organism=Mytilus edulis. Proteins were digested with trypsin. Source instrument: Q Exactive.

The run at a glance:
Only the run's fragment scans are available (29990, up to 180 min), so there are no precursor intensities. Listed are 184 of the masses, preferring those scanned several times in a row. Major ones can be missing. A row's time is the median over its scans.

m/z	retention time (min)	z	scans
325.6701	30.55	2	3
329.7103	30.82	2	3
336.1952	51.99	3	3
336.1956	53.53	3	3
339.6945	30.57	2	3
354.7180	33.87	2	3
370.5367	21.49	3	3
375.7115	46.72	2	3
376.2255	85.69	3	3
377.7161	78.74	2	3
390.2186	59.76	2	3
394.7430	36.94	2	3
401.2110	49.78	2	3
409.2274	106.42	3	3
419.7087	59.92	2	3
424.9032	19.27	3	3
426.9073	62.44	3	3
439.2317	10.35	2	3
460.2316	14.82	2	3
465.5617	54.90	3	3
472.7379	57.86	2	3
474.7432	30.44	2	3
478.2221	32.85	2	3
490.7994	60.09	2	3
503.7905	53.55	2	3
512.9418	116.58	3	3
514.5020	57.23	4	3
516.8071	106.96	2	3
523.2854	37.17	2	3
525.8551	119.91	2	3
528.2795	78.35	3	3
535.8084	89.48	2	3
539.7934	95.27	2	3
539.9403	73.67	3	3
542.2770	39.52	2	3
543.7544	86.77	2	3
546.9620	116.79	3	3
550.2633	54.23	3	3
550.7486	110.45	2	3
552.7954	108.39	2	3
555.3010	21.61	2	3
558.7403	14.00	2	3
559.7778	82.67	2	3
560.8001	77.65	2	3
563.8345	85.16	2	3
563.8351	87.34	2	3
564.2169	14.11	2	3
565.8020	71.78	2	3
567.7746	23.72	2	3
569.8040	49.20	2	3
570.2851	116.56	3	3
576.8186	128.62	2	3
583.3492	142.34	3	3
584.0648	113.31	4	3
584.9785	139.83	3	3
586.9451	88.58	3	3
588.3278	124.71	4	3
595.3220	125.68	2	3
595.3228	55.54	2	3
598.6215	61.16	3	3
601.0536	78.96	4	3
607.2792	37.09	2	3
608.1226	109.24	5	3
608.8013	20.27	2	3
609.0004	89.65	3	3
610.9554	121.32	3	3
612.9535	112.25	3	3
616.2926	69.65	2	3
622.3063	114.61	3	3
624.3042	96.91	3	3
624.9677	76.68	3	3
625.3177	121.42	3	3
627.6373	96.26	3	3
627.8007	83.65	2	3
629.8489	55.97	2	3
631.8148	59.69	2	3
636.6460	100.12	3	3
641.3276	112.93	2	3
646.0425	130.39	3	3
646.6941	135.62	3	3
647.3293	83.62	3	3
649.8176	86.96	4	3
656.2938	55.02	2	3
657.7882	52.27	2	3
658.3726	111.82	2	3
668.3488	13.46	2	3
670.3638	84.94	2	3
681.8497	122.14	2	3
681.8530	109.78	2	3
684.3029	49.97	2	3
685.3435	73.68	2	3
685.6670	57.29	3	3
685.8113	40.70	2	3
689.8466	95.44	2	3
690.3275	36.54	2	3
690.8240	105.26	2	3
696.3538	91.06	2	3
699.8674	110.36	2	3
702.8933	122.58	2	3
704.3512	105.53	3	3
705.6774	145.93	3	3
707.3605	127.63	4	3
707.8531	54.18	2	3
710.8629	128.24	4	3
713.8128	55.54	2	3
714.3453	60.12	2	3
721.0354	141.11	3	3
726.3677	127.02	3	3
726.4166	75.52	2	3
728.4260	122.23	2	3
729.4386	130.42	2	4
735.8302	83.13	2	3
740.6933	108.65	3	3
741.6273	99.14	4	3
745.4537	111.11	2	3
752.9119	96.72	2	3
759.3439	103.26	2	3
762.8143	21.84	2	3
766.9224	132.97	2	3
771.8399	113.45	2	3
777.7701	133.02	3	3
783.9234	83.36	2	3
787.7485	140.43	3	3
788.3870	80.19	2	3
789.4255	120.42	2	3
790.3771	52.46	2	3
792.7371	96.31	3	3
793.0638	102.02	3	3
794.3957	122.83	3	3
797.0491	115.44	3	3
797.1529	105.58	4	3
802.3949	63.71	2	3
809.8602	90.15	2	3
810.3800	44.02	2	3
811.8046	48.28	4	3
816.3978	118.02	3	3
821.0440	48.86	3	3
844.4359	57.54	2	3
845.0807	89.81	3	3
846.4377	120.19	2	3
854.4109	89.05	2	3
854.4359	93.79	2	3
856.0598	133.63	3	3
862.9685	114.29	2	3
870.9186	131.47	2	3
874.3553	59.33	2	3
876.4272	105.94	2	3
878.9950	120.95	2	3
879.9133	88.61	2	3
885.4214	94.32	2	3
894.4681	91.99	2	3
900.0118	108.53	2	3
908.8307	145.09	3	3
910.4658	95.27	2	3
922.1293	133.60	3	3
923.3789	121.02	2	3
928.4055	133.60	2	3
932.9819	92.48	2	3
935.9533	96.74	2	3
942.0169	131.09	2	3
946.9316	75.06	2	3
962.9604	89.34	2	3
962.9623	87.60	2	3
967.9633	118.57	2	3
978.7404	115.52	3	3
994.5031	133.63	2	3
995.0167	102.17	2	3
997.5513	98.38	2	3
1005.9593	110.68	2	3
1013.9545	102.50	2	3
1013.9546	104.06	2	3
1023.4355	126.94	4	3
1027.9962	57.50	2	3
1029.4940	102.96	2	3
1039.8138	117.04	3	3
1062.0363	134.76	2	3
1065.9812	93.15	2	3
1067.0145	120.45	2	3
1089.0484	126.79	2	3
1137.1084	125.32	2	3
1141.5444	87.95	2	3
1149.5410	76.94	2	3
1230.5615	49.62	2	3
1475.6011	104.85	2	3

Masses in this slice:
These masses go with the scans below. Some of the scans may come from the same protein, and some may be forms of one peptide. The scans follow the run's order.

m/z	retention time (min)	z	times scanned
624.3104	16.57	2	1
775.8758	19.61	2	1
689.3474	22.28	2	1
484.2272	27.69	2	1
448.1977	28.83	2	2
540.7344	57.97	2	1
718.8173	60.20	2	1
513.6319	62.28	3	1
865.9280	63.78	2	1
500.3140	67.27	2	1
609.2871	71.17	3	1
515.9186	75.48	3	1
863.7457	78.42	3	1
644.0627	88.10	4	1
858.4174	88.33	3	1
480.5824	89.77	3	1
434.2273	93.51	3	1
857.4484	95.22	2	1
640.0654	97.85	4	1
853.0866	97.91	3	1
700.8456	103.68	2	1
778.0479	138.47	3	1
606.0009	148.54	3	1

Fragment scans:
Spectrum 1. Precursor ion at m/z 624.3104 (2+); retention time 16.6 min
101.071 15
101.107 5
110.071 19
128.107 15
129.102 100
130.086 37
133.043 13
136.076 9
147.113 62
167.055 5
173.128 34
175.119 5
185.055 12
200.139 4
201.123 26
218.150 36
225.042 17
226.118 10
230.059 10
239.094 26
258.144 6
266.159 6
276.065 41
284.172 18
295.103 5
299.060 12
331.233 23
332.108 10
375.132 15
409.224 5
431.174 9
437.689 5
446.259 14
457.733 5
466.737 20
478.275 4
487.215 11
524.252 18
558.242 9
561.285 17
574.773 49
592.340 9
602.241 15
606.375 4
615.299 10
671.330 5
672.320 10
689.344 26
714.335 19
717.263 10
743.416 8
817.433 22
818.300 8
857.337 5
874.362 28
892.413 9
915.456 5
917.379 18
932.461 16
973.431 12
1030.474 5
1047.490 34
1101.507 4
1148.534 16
Peak labels: no ion series assigned
Suggested sequence: no peptide assigned

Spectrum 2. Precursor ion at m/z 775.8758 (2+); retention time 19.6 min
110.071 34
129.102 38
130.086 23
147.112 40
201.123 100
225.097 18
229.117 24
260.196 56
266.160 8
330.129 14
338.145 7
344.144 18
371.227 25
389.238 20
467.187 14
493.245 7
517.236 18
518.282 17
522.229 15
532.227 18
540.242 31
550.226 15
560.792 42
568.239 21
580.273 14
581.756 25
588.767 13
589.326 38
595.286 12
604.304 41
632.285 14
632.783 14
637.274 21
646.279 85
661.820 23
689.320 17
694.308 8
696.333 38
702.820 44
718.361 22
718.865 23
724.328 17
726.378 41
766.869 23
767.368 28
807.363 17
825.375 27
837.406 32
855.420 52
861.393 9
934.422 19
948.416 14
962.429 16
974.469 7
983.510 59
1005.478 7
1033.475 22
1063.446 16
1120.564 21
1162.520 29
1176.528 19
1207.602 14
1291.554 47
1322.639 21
Peak labels:
imm. H: 110.071
y1-H2O: 129.102
y1-NH3: 130.086
y1: 147.112
a2: 201.123
internal SH: 225.097
b2: 229.117
y2: 260.196
internal HK: 266.160
internal AEE: 330.129
internal EHA: 338.145
b3: 344.144
y3-H2O: 371.227
y3: 389.238
internal EHAE: 467.187
b9(2+): 517.236
y4: 518.282
a5: 540.242
b5-H2O: 550.226
y9(2+): 560.792
b5: 568.239
b10(2+): 581.756
y5: 589.326
y10(2+): 604.304
b11-H2O(2+): 637.274
b11(2+): 646.279
y11(2+): 661.820
b12-NH3(2+): 694.308
b6: 696.333
b12(2+): 702.820
y12(2+): 718.361
y12(2+) iso1: 718.865
y6: 726.378
p-H2O(2+): 766.869
p-NH3(2+): 767.368
b7-H2O: 807.363
b7: 825.375
y7-H2O: 837.406
y7: 855.420
b8: 962.429
y8: 983.510
a9: 1005.478
b9: 1033.475
y9: 1120.564
b10: 1162.520
y10: 1207.602
b11: 1291.554
y11: 1322.639
Suggested sequence: DIDSHKEHAEELK (almost certain)

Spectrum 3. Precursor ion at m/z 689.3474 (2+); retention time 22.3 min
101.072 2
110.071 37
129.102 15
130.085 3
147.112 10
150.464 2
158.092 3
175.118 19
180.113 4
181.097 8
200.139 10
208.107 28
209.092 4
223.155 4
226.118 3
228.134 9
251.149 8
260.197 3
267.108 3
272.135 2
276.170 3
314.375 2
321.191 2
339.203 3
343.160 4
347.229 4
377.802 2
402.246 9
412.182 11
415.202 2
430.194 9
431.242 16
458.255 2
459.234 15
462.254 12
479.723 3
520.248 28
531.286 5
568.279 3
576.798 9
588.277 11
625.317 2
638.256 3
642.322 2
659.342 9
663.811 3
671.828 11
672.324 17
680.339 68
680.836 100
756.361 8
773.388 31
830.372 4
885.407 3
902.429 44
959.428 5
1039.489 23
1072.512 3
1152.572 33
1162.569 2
Peak labels:
a1: 101.072
imm. H: 110.071
y1-NH3: 158.092
y1: 175.118
internal LN-CO: 200.139
b2-H2O: 208.107
b2-NH3: 209.092
internal LH-CO: 223.155
b2: 226.118
internal LN: 228.134
internal LH: 251.149
internal HE: 267.108
y2-NH3: 272.135
b3-H2O: 321.191
b3: 339.203
y3: 402.246
b7-H2O(2+): 415.202
b4-H2O: 458.255
b4-NH3: 459.234
b8-H2O(2+): 479.723
y8(2+): 520.248
y4: 531.286
y9-NH3(2+): 568.279
b5-NH3: 588.277
y10(2+): 625.317
y5-NH3: 642.322
y5: 659.342
p-H2O(2+): 680.339
p-NH3(2+): 680.836
y6-NH3: 756.361
y6: 773.388
b7-NH3: 830.372
y7-NH3: 885.407
y7: 902.429
b8-NH3: 959.428
y8: 1039.489
b9-NH3: 1072.512
y9: 1152.572
Suggested sequence: QPLHENQELNR (almost certain)

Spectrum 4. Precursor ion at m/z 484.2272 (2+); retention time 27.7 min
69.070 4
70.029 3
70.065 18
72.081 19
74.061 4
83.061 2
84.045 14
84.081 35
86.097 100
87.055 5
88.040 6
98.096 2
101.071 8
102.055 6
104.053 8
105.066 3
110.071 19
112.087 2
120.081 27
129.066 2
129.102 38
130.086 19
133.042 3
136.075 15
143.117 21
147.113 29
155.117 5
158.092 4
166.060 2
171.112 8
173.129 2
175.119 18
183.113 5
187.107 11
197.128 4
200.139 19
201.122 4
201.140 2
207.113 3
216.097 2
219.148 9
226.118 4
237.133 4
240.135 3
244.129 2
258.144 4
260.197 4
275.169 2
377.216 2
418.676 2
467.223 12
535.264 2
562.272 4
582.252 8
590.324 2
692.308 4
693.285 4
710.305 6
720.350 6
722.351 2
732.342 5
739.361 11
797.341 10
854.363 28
Peak labels:
imm. E-H2O: 84.045
imm. L/I: 86.097
imm. D: 88.040
imm. Q: 101.071
imm. E: 102.055
imm. R-NH3: 112.087
imm. Y: 136.075
a2: 143.117
y1-NH3: 158.092
b2: 171.112
y1: 175.119
b3-H2O: 240.135
b3: 258.144
y7-H2O(2+): 418.676
y3: 467.223
y4: 582.252
y5-NH3: 693.285
y5: 710.305
y6: 797.341
y7: 854.363
Suggested sequence: IGSQDYER (almost certain)

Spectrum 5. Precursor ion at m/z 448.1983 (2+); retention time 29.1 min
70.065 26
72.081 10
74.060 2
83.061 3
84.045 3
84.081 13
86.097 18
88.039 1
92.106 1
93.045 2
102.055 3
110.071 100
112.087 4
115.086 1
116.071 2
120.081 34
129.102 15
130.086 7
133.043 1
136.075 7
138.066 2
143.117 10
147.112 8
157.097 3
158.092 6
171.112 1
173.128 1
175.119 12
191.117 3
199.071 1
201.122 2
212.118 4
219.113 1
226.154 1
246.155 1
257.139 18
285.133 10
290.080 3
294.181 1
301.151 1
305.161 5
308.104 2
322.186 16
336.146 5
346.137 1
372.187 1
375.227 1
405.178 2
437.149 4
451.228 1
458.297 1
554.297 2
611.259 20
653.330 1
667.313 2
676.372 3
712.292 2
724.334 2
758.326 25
Peak labels: no ion series assigned
Suggested sequence: unidentified

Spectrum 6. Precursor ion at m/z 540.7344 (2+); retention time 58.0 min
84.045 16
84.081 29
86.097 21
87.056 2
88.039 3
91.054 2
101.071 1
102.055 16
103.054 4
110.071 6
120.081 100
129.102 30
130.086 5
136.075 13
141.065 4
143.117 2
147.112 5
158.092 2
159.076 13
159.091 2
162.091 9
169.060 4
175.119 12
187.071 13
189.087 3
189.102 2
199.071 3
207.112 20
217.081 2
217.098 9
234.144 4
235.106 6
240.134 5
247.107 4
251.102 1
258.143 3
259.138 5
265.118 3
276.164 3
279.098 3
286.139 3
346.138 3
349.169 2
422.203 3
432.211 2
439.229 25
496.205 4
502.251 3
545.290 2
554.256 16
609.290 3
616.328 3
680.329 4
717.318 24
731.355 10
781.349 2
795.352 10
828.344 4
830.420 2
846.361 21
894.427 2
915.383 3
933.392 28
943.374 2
Peak labels:
imm. E-H2O: 84.045
imm. D: 88.039
imm. E: 102.055
imm. F: 120.081
imm. Y: 136.075
y1-NH3: 158.092
y1: 175.119
internal SE-CO: 189.087
internal SE-H2O: 199.071
a2: 207.112
internal SE: 217.081
b2-H2O: 217.098
b2: 235.106
internal YT-H2O: 247.107
internal YD-CO: 251.102
y2-NH3: 259.138
internal YT: 265.118
y2: 276.164
internal YD: 279.098
b3-H2O: 346.138
y3-NH3: 422.203
y3: 439.229
y4: 554.256
y5: 717.318
y6-H2O: 828.344
y6: 846.361
y7-H2O: 915.383
y7: 933.392
Suggested sequence: FSEYDYTR (almost certain)

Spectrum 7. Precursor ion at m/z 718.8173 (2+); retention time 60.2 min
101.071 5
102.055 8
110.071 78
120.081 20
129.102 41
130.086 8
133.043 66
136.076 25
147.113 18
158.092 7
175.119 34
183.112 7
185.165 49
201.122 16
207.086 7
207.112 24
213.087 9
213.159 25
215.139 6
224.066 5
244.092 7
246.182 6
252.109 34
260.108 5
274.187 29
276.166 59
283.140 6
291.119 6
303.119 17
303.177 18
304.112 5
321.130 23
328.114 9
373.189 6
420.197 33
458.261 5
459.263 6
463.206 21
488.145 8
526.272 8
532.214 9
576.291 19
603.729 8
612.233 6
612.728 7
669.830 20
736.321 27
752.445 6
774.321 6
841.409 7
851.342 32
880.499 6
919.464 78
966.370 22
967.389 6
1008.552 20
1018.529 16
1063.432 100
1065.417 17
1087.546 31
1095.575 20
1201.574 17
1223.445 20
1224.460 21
Peak labels: no ion series assigned
Suggested sequence: no peptide assigned

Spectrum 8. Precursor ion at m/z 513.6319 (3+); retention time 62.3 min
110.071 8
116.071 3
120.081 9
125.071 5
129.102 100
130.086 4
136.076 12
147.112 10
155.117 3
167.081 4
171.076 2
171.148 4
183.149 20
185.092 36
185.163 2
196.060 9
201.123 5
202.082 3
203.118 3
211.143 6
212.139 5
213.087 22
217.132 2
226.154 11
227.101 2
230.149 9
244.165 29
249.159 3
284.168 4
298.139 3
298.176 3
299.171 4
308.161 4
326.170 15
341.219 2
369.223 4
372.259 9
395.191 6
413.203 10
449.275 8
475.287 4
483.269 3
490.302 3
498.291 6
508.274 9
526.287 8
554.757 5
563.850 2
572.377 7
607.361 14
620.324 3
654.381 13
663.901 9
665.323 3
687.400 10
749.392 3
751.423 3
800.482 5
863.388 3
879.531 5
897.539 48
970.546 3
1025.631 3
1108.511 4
Peak labels:
y1-H2O: 129.102
y1-NH3: 130.086
y1: 147.112
y2-H2O: 226.154
b2: 227.101
y2: 244.165
a3: 298.176
b3-H2O: 308.161
b3: 326.170
y3: 372.259
b4-H2O: 395.191
b4: 413.203
y8(2+): 449.275
internal PLDSI: 526.287
y10(2+): 563.850
y5: 572.377
y11(2+): 607.361
internal PLDSIK: 654.381
y6: 687.400
y7: 800.482
y8-H2O: 879.531
y8: 897.539
y9: 1025.631
Suggested sequence: EPVSTKPLDSIKPK (more likely than not)

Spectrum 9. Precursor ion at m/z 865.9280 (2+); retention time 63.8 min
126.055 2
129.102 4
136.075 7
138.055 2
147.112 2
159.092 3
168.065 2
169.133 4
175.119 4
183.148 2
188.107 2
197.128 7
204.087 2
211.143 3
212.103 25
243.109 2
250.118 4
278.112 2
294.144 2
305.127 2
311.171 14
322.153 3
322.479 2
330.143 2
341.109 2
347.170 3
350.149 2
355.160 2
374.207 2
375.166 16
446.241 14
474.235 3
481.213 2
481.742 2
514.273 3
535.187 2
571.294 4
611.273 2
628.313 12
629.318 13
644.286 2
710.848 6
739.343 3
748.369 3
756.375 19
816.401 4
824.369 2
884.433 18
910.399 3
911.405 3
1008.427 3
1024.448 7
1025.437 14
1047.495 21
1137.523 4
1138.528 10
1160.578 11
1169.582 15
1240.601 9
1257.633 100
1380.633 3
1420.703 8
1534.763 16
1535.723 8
Peak labels:
imm. Y: 136.075
a2: 169.133
y1: 175.119
internal PL-CO: 183.148
b2: 197.128
internal PL: 211.143
internal PN: 212.103
internal QN: 243.109
internal NY-CO: 250.118
internal NY: 278.112
b3-NH3: 294.144
b3: 311.171
internal YPL: 374.207
internal PNY: 375.166
a4: 446.241
b4: 474.235
y4: 514.273
b5: 571.294
y6: 628.313
y11(2+): 629.318
y12(2+): 710.848
y7-NH3: 739.343
internal PNYPLY: 748.369
y7: 756.375
y14(2+): 816.401
y8: 884.433
y9: 1047.495
b10: 1160.578
y11-NH3: 1240.601
y11: 1257.633
y12: 1420.703
Suggested sequence: VPNYPLYQQGGPQNR (highly likely)

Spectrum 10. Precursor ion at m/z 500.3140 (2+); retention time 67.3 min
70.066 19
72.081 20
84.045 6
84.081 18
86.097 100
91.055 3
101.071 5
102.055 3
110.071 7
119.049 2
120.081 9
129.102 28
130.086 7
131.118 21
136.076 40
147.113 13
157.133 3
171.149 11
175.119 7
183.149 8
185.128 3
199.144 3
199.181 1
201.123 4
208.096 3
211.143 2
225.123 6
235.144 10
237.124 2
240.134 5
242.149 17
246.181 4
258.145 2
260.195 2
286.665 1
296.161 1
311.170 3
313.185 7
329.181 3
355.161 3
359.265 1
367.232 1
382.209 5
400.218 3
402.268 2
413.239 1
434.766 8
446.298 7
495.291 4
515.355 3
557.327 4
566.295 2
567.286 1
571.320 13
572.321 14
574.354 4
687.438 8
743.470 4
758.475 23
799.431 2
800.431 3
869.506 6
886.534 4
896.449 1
Peak labels:
imm. V: 72.081
imm. Q-NH3: 84.045
imm. K-NH3: 84.081
imm. L/I: 86.097
imm. Q: 101.071
y1-H2O: 129.102
y1-NH3: 130.086
y1: 147.113
internal AL-CO: 157.133
internal AL: 185.128
internal SL: 201.123
b2-NH3: 225.123
b2: 242.149
y2: 246.181
b3-NH3: 296.161
internal LQS-H2O: 311.170
b3: 313.185
internal LQS: 329.181
y3: 359.265
internal ALQS: 400.218
y8-H2O(2+): 434.766
y4: 446.298
y5-NH3: 557.327
y5: 574.354
y6: 687.438
y7: 758.475
y8-NH3: 869.506
y8: 886.534
Suggested sequence: IQALQSLVK (almost certain)

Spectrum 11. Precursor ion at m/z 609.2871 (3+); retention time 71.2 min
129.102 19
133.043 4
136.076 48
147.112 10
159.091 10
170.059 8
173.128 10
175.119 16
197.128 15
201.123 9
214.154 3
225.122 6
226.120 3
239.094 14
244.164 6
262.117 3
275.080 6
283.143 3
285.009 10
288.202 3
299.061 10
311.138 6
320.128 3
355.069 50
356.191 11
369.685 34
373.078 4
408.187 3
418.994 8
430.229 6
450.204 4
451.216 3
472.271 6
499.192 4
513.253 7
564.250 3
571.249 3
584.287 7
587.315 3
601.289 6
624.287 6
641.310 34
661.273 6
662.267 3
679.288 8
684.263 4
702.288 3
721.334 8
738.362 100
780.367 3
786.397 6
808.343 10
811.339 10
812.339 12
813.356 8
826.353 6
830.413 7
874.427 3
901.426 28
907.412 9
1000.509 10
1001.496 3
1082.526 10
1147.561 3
Peak labels:
imm. C(cam): 133.043
imm. Y: 136.076
y1: 175.119
a2: 214.154
b2-NH3: 225.122
internal PGA: 226.120
internal GGC(cam): 275.080
internal YF-CO: 283.143
internal YF: 311.138
b4: 356.191
y7(2+): 369.685
y8(2+): 451.216
b5-NH3: 499.192
y4: 513.253
internal PGASHN: 564.250
y5: 584.287
y6-NH3: 624.287
y6: 641.310
b6-H2O: 661.273
b6-NH3: 662.267
b6: 679.288
y7-NH3: 721.334
y7: 738.362
b7-H2O: 808.343
b7: 826.353
y8: 901.426
b8-H2O: 907.412
y10: 1147.561
Suggested sequence: QLGGC(cam)YFVYPGASHNR (almost certain)

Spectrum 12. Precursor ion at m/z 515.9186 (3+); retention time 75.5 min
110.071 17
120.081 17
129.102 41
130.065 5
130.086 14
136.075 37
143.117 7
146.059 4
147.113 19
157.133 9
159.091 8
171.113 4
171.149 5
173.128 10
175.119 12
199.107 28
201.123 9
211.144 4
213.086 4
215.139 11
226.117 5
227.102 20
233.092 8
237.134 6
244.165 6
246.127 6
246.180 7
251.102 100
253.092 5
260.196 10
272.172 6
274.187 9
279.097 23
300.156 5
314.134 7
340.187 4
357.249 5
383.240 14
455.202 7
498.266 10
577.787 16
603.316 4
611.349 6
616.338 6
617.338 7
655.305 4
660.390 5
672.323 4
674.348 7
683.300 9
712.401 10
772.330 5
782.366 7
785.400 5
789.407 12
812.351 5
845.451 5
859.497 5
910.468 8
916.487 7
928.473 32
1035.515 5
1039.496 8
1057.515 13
Peak labels:
imm. H: 110.071
y1-H2O: 129.102
y1-NH3: 130.086
imm. Y: 136.075
y1: 147.113
internal PE-CO: 199.107
internal LP: 211.144
internal TL: 215.139
internal PE: 227.102
internal HV: 237.134
y2: 246.180
a2: 251.102
internal DH: 253.092
b2: 279.097
internal PES: 314.134
internal LPE: 340.187
y3: 383.240
y4: 498.266
y10(2+): 577.787
y5: 611.349
y6: 712.401
y8-H2O: 910.468
y8: 928.473
y9-H2O: 1039.496
y9: 1057.515
Suggested sequence: DYLPESETLDHVK (almost certain)

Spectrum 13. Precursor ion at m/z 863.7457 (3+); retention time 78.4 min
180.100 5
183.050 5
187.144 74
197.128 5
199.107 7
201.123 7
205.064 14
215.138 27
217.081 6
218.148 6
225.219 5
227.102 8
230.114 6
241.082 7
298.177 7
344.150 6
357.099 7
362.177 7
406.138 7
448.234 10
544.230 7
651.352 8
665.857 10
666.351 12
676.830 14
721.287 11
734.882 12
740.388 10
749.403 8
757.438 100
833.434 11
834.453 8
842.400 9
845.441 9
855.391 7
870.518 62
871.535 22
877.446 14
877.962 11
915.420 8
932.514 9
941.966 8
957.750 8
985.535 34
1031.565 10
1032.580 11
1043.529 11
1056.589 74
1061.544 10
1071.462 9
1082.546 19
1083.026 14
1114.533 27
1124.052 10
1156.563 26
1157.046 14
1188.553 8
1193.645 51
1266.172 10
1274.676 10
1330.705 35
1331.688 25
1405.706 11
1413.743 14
Peak labels:
a2: 187.144
b2-H2O: 197.128
internal M(ox)G: 205.064
b2: 215.138
internal SE: 217.081
b3-CH4SO: 298.177
b3: 362.177
internal M(ox)GSN: 406.138
y3: 448.234
y11(2+): 665.857
y6: 757.438
y7: 870.518
y14(2+): 877.446
y15(2+): 941.966
y9: 1056.589
y19(2+): 1114.533
y10: 1193.645
y11: 1330.705
y12-CH4SO: 1413.743
Suggested sequence: TIM(ox)GSNSEYIM(ox)HHADIPVIIC(cam)R (almost certain)

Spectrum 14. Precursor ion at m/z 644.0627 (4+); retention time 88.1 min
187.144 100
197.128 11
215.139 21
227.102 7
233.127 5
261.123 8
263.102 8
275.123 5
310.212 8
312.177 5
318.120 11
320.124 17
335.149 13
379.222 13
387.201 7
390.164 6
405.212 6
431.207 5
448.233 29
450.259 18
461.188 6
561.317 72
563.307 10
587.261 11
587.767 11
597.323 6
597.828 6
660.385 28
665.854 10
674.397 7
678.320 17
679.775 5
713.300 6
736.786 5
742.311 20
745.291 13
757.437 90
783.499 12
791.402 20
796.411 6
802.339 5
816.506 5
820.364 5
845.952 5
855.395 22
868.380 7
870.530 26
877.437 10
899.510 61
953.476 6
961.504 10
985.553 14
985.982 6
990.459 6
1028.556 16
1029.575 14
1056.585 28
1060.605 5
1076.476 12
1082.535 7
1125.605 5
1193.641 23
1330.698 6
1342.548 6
Relative to scan 13, the neutral mass is about 15.99 Da lighter. The peaks in common include scan 13's b2, y3, y6, y9, y10, y11 and y11(2+).
Peak labels:
a2: 187.144
b2-H2O: 197.128
b2: 215.139
internal HH: 275.123
internal IPV: 310.212
y2-NH3: 318.120
y2: 335.149
y6(2+): 379.222
y3-NH3: 431.207
y3: 448.233
internal HHAD: 461.188
y4: 561.317
y10(2+): 597.323
y10(2+) iso1: 597.828
y5: 660.385
y11(2+): 665.854
y6: 757.437
b8-H2O: 802.339
y8: 985.553
y9: 1056.585
y10: 1193.641
y11: 1330.698
Suggested sequence: TIMGSNSEYIM(ox)HHADIPVIIC(cam)R (highly likely)

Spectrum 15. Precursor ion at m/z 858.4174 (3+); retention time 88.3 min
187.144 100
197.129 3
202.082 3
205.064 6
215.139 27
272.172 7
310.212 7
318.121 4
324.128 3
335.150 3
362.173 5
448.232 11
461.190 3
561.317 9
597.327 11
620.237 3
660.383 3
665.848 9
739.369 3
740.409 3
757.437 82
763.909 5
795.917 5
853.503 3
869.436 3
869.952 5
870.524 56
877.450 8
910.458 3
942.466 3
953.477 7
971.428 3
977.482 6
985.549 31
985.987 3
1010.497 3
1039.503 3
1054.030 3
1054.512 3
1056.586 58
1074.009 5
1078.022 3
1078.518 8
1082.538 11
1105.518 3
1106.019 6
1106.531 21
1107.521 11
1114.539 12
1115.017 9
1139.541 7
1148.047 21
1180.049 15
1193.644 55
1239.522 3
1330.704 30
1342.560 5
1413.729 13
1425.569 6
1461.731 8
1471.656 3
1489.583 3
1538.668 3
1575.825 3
Same neutral mass as scan 14, in a different charge state and at about the same time. A modification may sit on another residue here, which would move the fragments between the two sites. Recurring here: scan 14's y5, y6, y8, y9, y10, y10(2+), y11 and y11(2+).
Peak labels:
a2: 187.144
b2-H2O: 197.129
internal SN: 202.082
internal M(ox)G: 205.064
b2: 215.139
internal IPV: 310.212
y2-NH3: 318.121
internal HAD: 324.128
y2: 335.150
b3: 362.173
y3: 448.232
internal HHAD: 461.190
y4: 561.317
y10(2+): 597.327
y5: 660.383
y11(2+): 665.848
y6-NH3: 740.409
y6: 757.437
y7-NH3: 853.503
y7: 870.524
y16(2+): 977.482
y8: 985.549
y9: 1056.586
y18(2+): 1078.022
y19(2+): 1106.531
y20-CH4SO(2+): 1148.047
y20(2+): 1180.049
y10: 1193.644
y11: 1330.704
y12: 1461.731
Suggested sequence: TIM(ox)GSNSEYIMHHADIPVIIC(cam)R (almost certain)

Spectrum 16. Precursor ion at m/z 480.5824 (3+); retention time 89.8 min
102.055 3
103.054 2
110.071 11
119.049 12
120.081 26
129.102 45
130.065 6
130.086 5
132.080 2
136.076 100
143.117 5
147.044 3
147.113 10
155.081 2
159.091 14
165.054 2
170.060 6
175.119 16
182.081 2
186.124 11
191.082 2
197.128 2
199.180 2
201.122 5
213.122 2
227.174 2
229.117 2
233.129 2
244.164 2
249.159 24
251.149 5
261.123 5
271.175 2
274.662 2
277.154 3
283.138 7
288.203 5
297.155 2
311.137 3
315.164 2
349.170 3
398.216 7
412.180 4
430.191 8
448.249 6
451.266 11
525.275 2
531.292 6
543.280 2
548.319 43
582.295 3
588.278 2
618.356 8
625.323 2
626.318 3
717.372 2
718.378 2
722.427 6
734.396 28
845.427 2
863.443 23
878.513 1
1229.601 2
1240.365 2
Peak labels:
imm. E: 102.055
imm. Y: 136.076
imm. W: 159.091
y1: 175.119
internal GK: 186.124
internal LD-CO: 201.122
internal LD: 229.117
internal PY-CO: 233.129
a2: 249.159
internal PY: 261.123
y2-NH3: 271.175
y4(2+): 274.662
b2: 277.154
y2: 288.203
internal GKE-H2O: 297.155
internal GKE: 315.164
internal DGKE: 430.191
y3: 451.266
y4-NH3: 531.292
y4: 548.319
y9(2+): 582.295
y5-NH3: 717.372
y5: 734.396
y6-H2O: 845.427
y6: 863.443
Suggested sequence: YLDGKEWPYLR (almost certain)

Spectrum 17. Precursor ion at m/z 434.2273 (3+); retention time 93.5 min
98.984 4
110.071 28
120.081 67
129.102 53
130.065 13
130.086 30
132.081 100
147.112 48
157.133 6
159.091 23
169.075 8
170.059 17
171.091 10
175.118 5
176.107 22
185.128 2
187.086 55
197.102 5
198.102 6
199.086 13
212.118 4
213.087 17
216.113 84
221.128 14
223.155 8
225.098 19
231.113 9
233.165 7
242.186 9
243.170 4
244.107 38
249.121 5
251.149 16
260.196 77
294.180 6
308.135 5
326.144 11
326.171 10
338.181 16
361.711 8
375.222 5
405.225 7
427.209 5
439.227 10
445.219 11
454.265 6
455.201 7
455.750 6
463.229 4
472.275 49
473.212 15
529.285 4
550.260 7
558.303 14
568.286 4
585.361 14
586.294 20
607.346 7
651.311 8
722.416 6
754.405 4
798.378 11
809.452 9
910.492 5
Peak labels:
imm. H: 110.071
imm. F: 120.081
y1-H2O: 129.102
y1-NH3: 130.086
y1: 147.112
imm. W: 159.091
internal SH-CO: 197.102
internal PD: 213.087
a2: 216.113
internal FT-CO: 221.128
internal HL-CO: 223.155
internal SH: 225.098
internal FT-H2O: 231.113
y2-H2O: 242.186
y2-NH3: 243.170
b2: 244.107
internal FT: 249.121
internal HL: 251.149
y2: 260.196
internal TSH-H2O: 308.135
internal TSH: 326.144
internal LPD: 326.171
internal SHL: 338.181
y6(2+): 361.711
y3: 375.222
y7(2+): 405.225
internal TSHL: 439.227
y4-H2O: 454.265
y8(2+): 455.750
internal HLPD: 463.229
y4: 472.275
internal FTSH: 473.212
y9(2+): 529.285
y5: 585.361
y6: 722.416
y7: 809.452
y8: 910.492
Suggested sequence: GWFTSHLPDLK (almost certain)

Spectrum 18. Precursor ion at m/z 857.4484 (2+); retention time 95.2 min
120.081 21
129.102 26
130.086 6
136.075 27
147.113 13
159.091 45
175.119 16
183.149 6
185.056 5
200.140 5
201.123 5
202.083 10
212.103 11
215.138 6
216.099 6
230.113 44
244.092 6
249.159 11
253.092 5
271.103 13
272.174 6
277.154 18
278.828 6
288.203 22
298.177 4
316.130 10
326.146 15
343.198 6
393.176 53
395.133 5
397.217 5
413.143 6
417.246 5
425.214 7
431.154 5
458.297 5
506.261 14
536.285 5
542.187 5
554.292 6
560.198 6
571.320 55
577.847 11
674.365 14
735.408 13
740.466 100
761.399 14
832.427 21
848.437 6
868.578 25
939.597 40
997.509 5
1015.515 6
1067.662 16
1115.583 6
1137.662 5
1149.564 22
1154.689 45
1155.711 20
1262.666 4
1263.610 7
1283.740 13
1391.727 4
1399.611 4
Peak labels:
imm. W: 159.091
y1: 175.119
internal AK: 200.140
internal SQ: 216.099
y2: 288.203
internal WE: 316.130
b3-H2O: 413.143
y3: 417.246
b3: 431.154
b4-H2O: 542.187
b4: 560.198
y10(2+): 577.847
y12(2+): 735.408
y6: 740.466
p-H2O(2+): 848.437
y8: 939.597
y9: 1067.662
y10-NH3: 1137.662
y10: 1154.689
y11: 1283.740
Suggested sequence: EDWESQAKPIIELR (almost certain)

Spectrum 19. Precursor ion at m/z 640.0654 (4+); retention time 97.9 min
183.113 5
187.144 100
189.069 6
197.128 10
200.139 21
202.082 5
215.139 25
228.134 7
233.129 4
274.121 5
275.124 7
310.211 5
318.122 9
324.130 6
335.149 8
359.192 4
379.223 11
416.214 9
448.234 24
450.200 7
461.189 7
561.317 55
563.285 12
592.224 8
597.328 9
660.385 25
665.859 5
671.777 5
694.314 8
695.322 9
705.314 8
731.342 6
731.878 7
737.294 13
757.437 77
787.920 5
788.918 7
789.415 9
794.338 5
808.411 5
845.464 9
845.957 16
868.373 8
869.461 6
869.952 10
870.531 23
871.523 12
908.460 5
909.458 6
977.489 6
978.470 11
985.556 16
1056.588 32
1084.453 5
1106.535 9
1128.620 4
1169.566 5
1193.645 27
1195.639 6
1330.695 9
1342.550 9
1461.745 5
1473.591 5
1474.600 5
Relative to scan 14, this peptide measures about 15.99 Da lighter. The peaks in common include that scan's y6, y6(2+), y8, y9, y10, y10(2+), y11 and y11(2+).
Peak labels:
a2: 187.144
internal MG: 189.069
b2-H2O: 197.128
internal SN: 202.082
b2: 215.139
internal IC(cam): 274.121
internal HH: 275.124
internal IPV: 310.211
y2-NH3: 318.122
internal HAD: 324.130
y2: 335.149
y6(2+): 379.223
y3: 448.234
internal HHAD: 461.189
y4: 561.317
y10(2+): 597.328
y5: 660.385
y11(2+): 665.859
y6: 757.437
y13(2+): 787.920
y7: 870.531
y16(2+): 977.489
y8: 985.556
y9: 1056.588
y19(2+): 1106.535
y10: 1193.645
y11: 1330.695
y12: 1461.745
Suggested sequence: TIMGSNSEYIMHHADIPVIIC(cam)R (almost certain)

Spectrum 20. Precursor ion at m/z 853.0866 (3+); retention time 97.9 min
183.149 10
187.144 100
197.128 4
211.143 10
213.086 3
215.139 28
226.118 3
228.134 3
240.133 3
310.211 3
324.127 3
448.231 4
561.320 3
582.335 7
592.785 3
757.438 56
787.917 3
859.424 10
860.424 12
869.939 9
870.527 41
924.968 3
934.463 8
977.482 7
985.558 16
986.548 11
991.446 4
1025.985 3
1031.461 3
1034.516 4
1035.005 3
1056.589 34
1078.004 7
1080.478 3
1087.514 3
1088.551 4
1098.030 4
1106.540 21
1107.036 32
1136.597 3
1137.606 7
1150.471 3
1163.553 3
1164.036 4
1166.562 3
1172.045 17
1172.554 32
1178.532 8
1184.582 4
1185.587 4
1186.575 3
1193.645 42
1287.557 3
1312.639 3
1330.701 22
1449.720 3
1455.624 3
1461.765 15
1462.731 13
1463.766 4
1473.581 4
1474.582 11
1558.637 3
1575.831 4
The same neutral mass as scan 19, at another charge and at about the same time. Recurring here: scan 19's y8, y9, y10, y11, y12, y13(2+), y16(2+) and y19(2+).
Peak labels:
internal IP-CO: 183.149
a2: 187.144
b2-H2O: 197.128
internal IP: 211.143
b2: 215.139
internal IPV: 310.211
internal HAD: 324.127
y3: 448.231
y4: 561.320
y6: 757.438
y13(2+): 787.917
y7: 870.527
y15-H2O(2+): 924.968
y16(2+): 977.482
y8: 985.558
y17-NH3(2+): 1025.985
y17(2+): 1034.516
y9: 1056.589
y18(2+): 1078.004
y19-NH3(2+): 1098.030
y19(2+): 1106.540
y19(2+) iso1: 1107.036
y20-NH3(2+): 1163.553
y20(2+): 1172.045
y20(2+) iso1: 1172.554
y10: 1193.645
y11: 1330.701
y12: 1461.765
Suggested sequence: TIMGSNSEYIMHHADIPVIIC(cam)R (almost certain)

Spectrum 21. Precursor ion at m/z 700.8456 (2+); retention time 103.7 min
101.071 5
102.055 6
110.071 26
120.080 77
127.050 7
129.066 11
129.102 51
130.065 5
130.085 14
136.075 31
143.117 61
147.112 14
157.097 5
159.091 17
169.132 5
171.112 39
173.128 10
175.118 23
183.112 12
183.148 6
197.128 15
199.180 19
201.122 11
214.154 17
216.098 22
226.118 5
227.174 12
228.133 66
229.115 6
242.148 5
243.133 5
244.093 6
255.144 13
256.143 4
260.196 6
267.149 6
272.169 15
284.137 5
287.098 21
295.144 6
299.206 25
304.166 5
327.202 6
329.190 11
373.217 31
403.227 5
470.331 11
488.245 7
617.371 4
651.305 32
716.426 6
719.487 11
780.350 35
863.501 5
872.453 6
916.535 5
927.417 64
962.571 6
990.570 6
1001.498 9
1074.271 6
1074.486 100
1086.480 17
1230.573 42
Peak labels:
imm. E: 102.055
imm. F: 120.080
internal VG-CO: 129.102
imm. Y: 136.075
a2: 143.117
internal VG: 157.097
b2: 171.112
y1: 175.118
b3: 228.133
y2-NH3: 255.144
internal FF-CO: 267.149
y2: 272.169
internal FF: 295.144
a4: 299.206
internal GVF: 304.166
b4: 327.202
y3: 373.217
y4: 488.245
y5: 651.305
y6: 780.350
y7: 927.417
y8: 1074.486
y10: 1230.573
Suggested sequence: AVGVFFEYDTPR (almost certain)

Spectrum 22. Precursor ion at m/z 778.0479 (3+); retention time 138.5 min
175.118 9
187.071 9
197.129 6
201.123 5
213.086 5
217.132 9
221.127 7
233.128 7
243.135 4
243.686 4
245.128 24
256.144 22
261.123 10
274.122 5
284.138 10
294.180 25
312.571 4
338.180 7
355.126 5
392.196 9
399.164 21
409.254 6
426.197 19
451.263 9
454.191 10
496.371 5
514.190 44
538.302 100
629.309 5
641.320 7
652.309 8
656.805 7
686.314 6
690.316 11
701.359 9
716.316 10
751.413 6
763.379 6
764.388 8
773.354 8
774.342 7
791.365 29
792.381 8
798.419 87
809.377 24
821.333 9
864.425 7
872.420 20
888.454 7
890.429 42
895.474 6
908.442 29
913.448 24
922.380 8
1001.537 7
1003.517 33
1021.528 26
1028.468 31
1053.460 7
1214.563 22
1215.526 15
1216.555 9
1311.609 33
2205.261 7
Peak labels:
b2: 187.071
internal TV: 201.123
internal DP: 213.086
internal PF-CO: 217.132
y3(2+): 221.127
internal PY-CO: 233.128
internal PF: 245.128
internal PW-CO: 256.144
internal PY: 261.123
internal PW: 284.138
y2: 294.180
internal VHT: 338.180
b4-H2O: 355.126
internal PFF: 392.196
internal PWD: 399.164
internal HTVI: 451.263
b5-H2O: 454.191
internal PWDD: 514.190
y4: 538.302
internal PYPFF: 652.309
b7-H2O: 690.316
y5: 701.359
b8-H2O: 791.365
y6: 798.419
b8: 809.377
y14-H2O(2+): 872.420
b9-H2O: 890.429
b9: 908.442
y7: 913.448
b10-H2O: 1003.517
b10: 1021.528
y8: 1028.468
y9: 1214.563
y10: 1311.609
Suggested sequence: EGEGVVHTVIPWDDPYPFFK (almost certain)

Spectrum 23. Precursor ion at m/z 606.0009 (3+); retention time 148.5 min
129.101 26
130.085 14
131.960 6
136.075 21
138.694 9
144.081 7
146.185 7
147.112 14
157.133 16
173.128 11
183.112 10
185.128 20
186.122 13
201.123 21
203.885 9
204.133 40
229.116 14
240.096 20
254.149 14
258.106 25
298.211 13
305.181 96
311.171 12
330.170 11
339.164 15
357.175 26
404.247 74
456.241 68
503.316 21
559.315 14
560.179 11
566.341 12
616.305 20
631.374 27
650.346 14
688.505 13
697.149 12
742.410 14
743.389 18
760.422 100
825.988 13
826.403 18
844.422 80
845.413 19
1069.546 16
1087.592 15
Peak labels:
y1-H2O: 129.101
y1-NH3: 130.085
y1: 147.112
a2: 157.133
internal VT-CO: 173.128
internal VT-H2O: 183.112
b2: 185.128
y2-H2O: 186.122
internal VT: 201.123
y2: 204.133
internal ID: 229.116
internal EQ-H2O: 240.096
internal EQ: 258.106
b3: 298.211
y3: 305.181
internal VEQ-H2O: 339.164
internal VEQ: 357.175
y4: 404.247
internal VEQV: 456.241
y5: 503.316
b6: 616.305
y6: 631.374
y7-H2O: 742.410
y7-NH3: 743.389
y7: 760.422
b8-H2O: 826.403
b8: 844.422
y10: 1087.592
Suggested sequence: LALGC(cam)TIDLVEQVVTGK (almost certain)

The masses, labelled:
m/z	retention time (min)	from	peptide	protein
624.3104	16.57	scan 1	unassigned	-
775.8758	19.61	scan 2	DIDSHKEHAEELK	UspA domain-containing protein (A0A8S3SU36)
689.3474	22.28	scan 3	QPLHENQELNR	Uncharacterized protein (A0A8S3UHQ3)
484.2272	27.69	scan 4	IGSQDYER	Sperm-associated antigen 17 (A0A8S3TML4)
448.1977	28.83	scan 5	unassigned	-
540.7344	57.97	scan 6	FSEYDYTR	EF-hand domain-containing protein (A0A8S3TB68)
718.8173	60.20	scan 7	unassigned	-
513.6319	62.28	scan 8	EPVSTKPLDSIKPK (uncertain)	-
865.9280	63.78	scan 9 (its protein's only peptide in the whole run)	VPNYPLYQQGGPQNR	Large ribosomal subunit protein uL23m (A0A8S3QQV5) (rests on one peptide)
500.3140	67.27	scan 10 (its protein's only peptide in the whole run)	IQALQSLVK	SLC2A8 (A0A8S3VKE2) (rests on one peptide)
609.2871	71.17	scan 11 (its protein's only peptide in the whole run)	QLGGC(cam)YFVYPGASHNR	SAMHD1 (A0A8S3QB90) (rests on one peptide)
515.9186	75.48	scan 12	DYLPESETLDHVK	Uncharacterized protein (A0A8S3T8K9)
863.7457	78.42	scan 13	TIM(ox)GSNSEYIM(ox)HHADIPVIIC(cam)R	UspA domain-containing protein (A0A8S3SU36)
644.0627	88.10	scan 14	TIMGSNSEYIM(ox)HHADIPVIIC(cam)R	UspA domain-containing protein (A0A8S3SU36)
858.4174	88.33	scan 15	TIM(ox)GSNSEYIMHHADIPVIIC(cam)R	UspA domain-containing protein (A0A8S3SU36)
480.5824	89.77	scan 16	YLDGKEWPYLR	Histone deacetylase 5,Histone deacetylase 4,Histone deacetylase 6,Histone deacetylase 7,Histone deacetylase clr3,Polyamine deacetylase HDAC10 (A0A8S3R542)
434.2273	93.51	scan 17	GWFTSHLPDLK	Uncharacterized protein (A0A8S3T8K9)
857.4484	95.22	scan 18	EDWESQAKPIIELR	ELMO1 (A0A8S3R6S7)
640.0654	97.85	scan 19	TIMGSNSEYIMHHADIPVIIC(cam)R	UspA domain-containing protein (A0A8S3SU36)
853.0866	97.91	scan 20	TIMGSNSEYIMHHADIPVIIC(cam)R	UspA domain-containing protein (A0A8S3SU36)
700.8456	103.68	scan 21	AVGVFFEYDTPR	P2RX4 (A0A8S3U425)
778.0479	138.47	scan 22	EGEGVVHTVIPWDDPYPFFK	Sperm-associated antigen 17 (A0A8S3TML4)
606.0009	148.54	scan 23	LALGC(cam)TIDLVEQVVTGK	Histone deacetylase 5,Histone deacetylase 4,Histone deacetylase 6,Histone deacetylase 7,Histone deacetylase clr3,Polyamine deacetylase HDAC10 (A0A8S3R542)

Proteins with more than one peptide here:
- Scans 2, 13, 14, 15, 19 and 20: 2 peptides of UspA domain-containing protein (MEDL_33617, A0A8S3SU36). These scans cover residues 68-80 and 165-186 of its 205 residues.
- Scans 4 and 22: 2 peptides of Sperm-associated antigen 17 (MEDL_44342, A0A8S3TML4). These scans cover residues 250-257 and 603-622 of its 1317 residues.
- Scans 12 and 17: 2 peptides of Uncharacterized protein (MEDL_40719, A0A8S3T8K9). These scans cover residues 155-167 and 183-193 of its 264 residues.
- Scans 16 and 23: 2 peptides of Histone deacetylase 5,Histone deacetylase 4,Histone deacetylase 6,Histone deacetylase 7,Histone deacetylase clr3,Polyamine deacetylase HDAC10 (MEDL_14789, A0A8S3R542). These scans cover residues 114-130 and 206-216 of its 830 residues.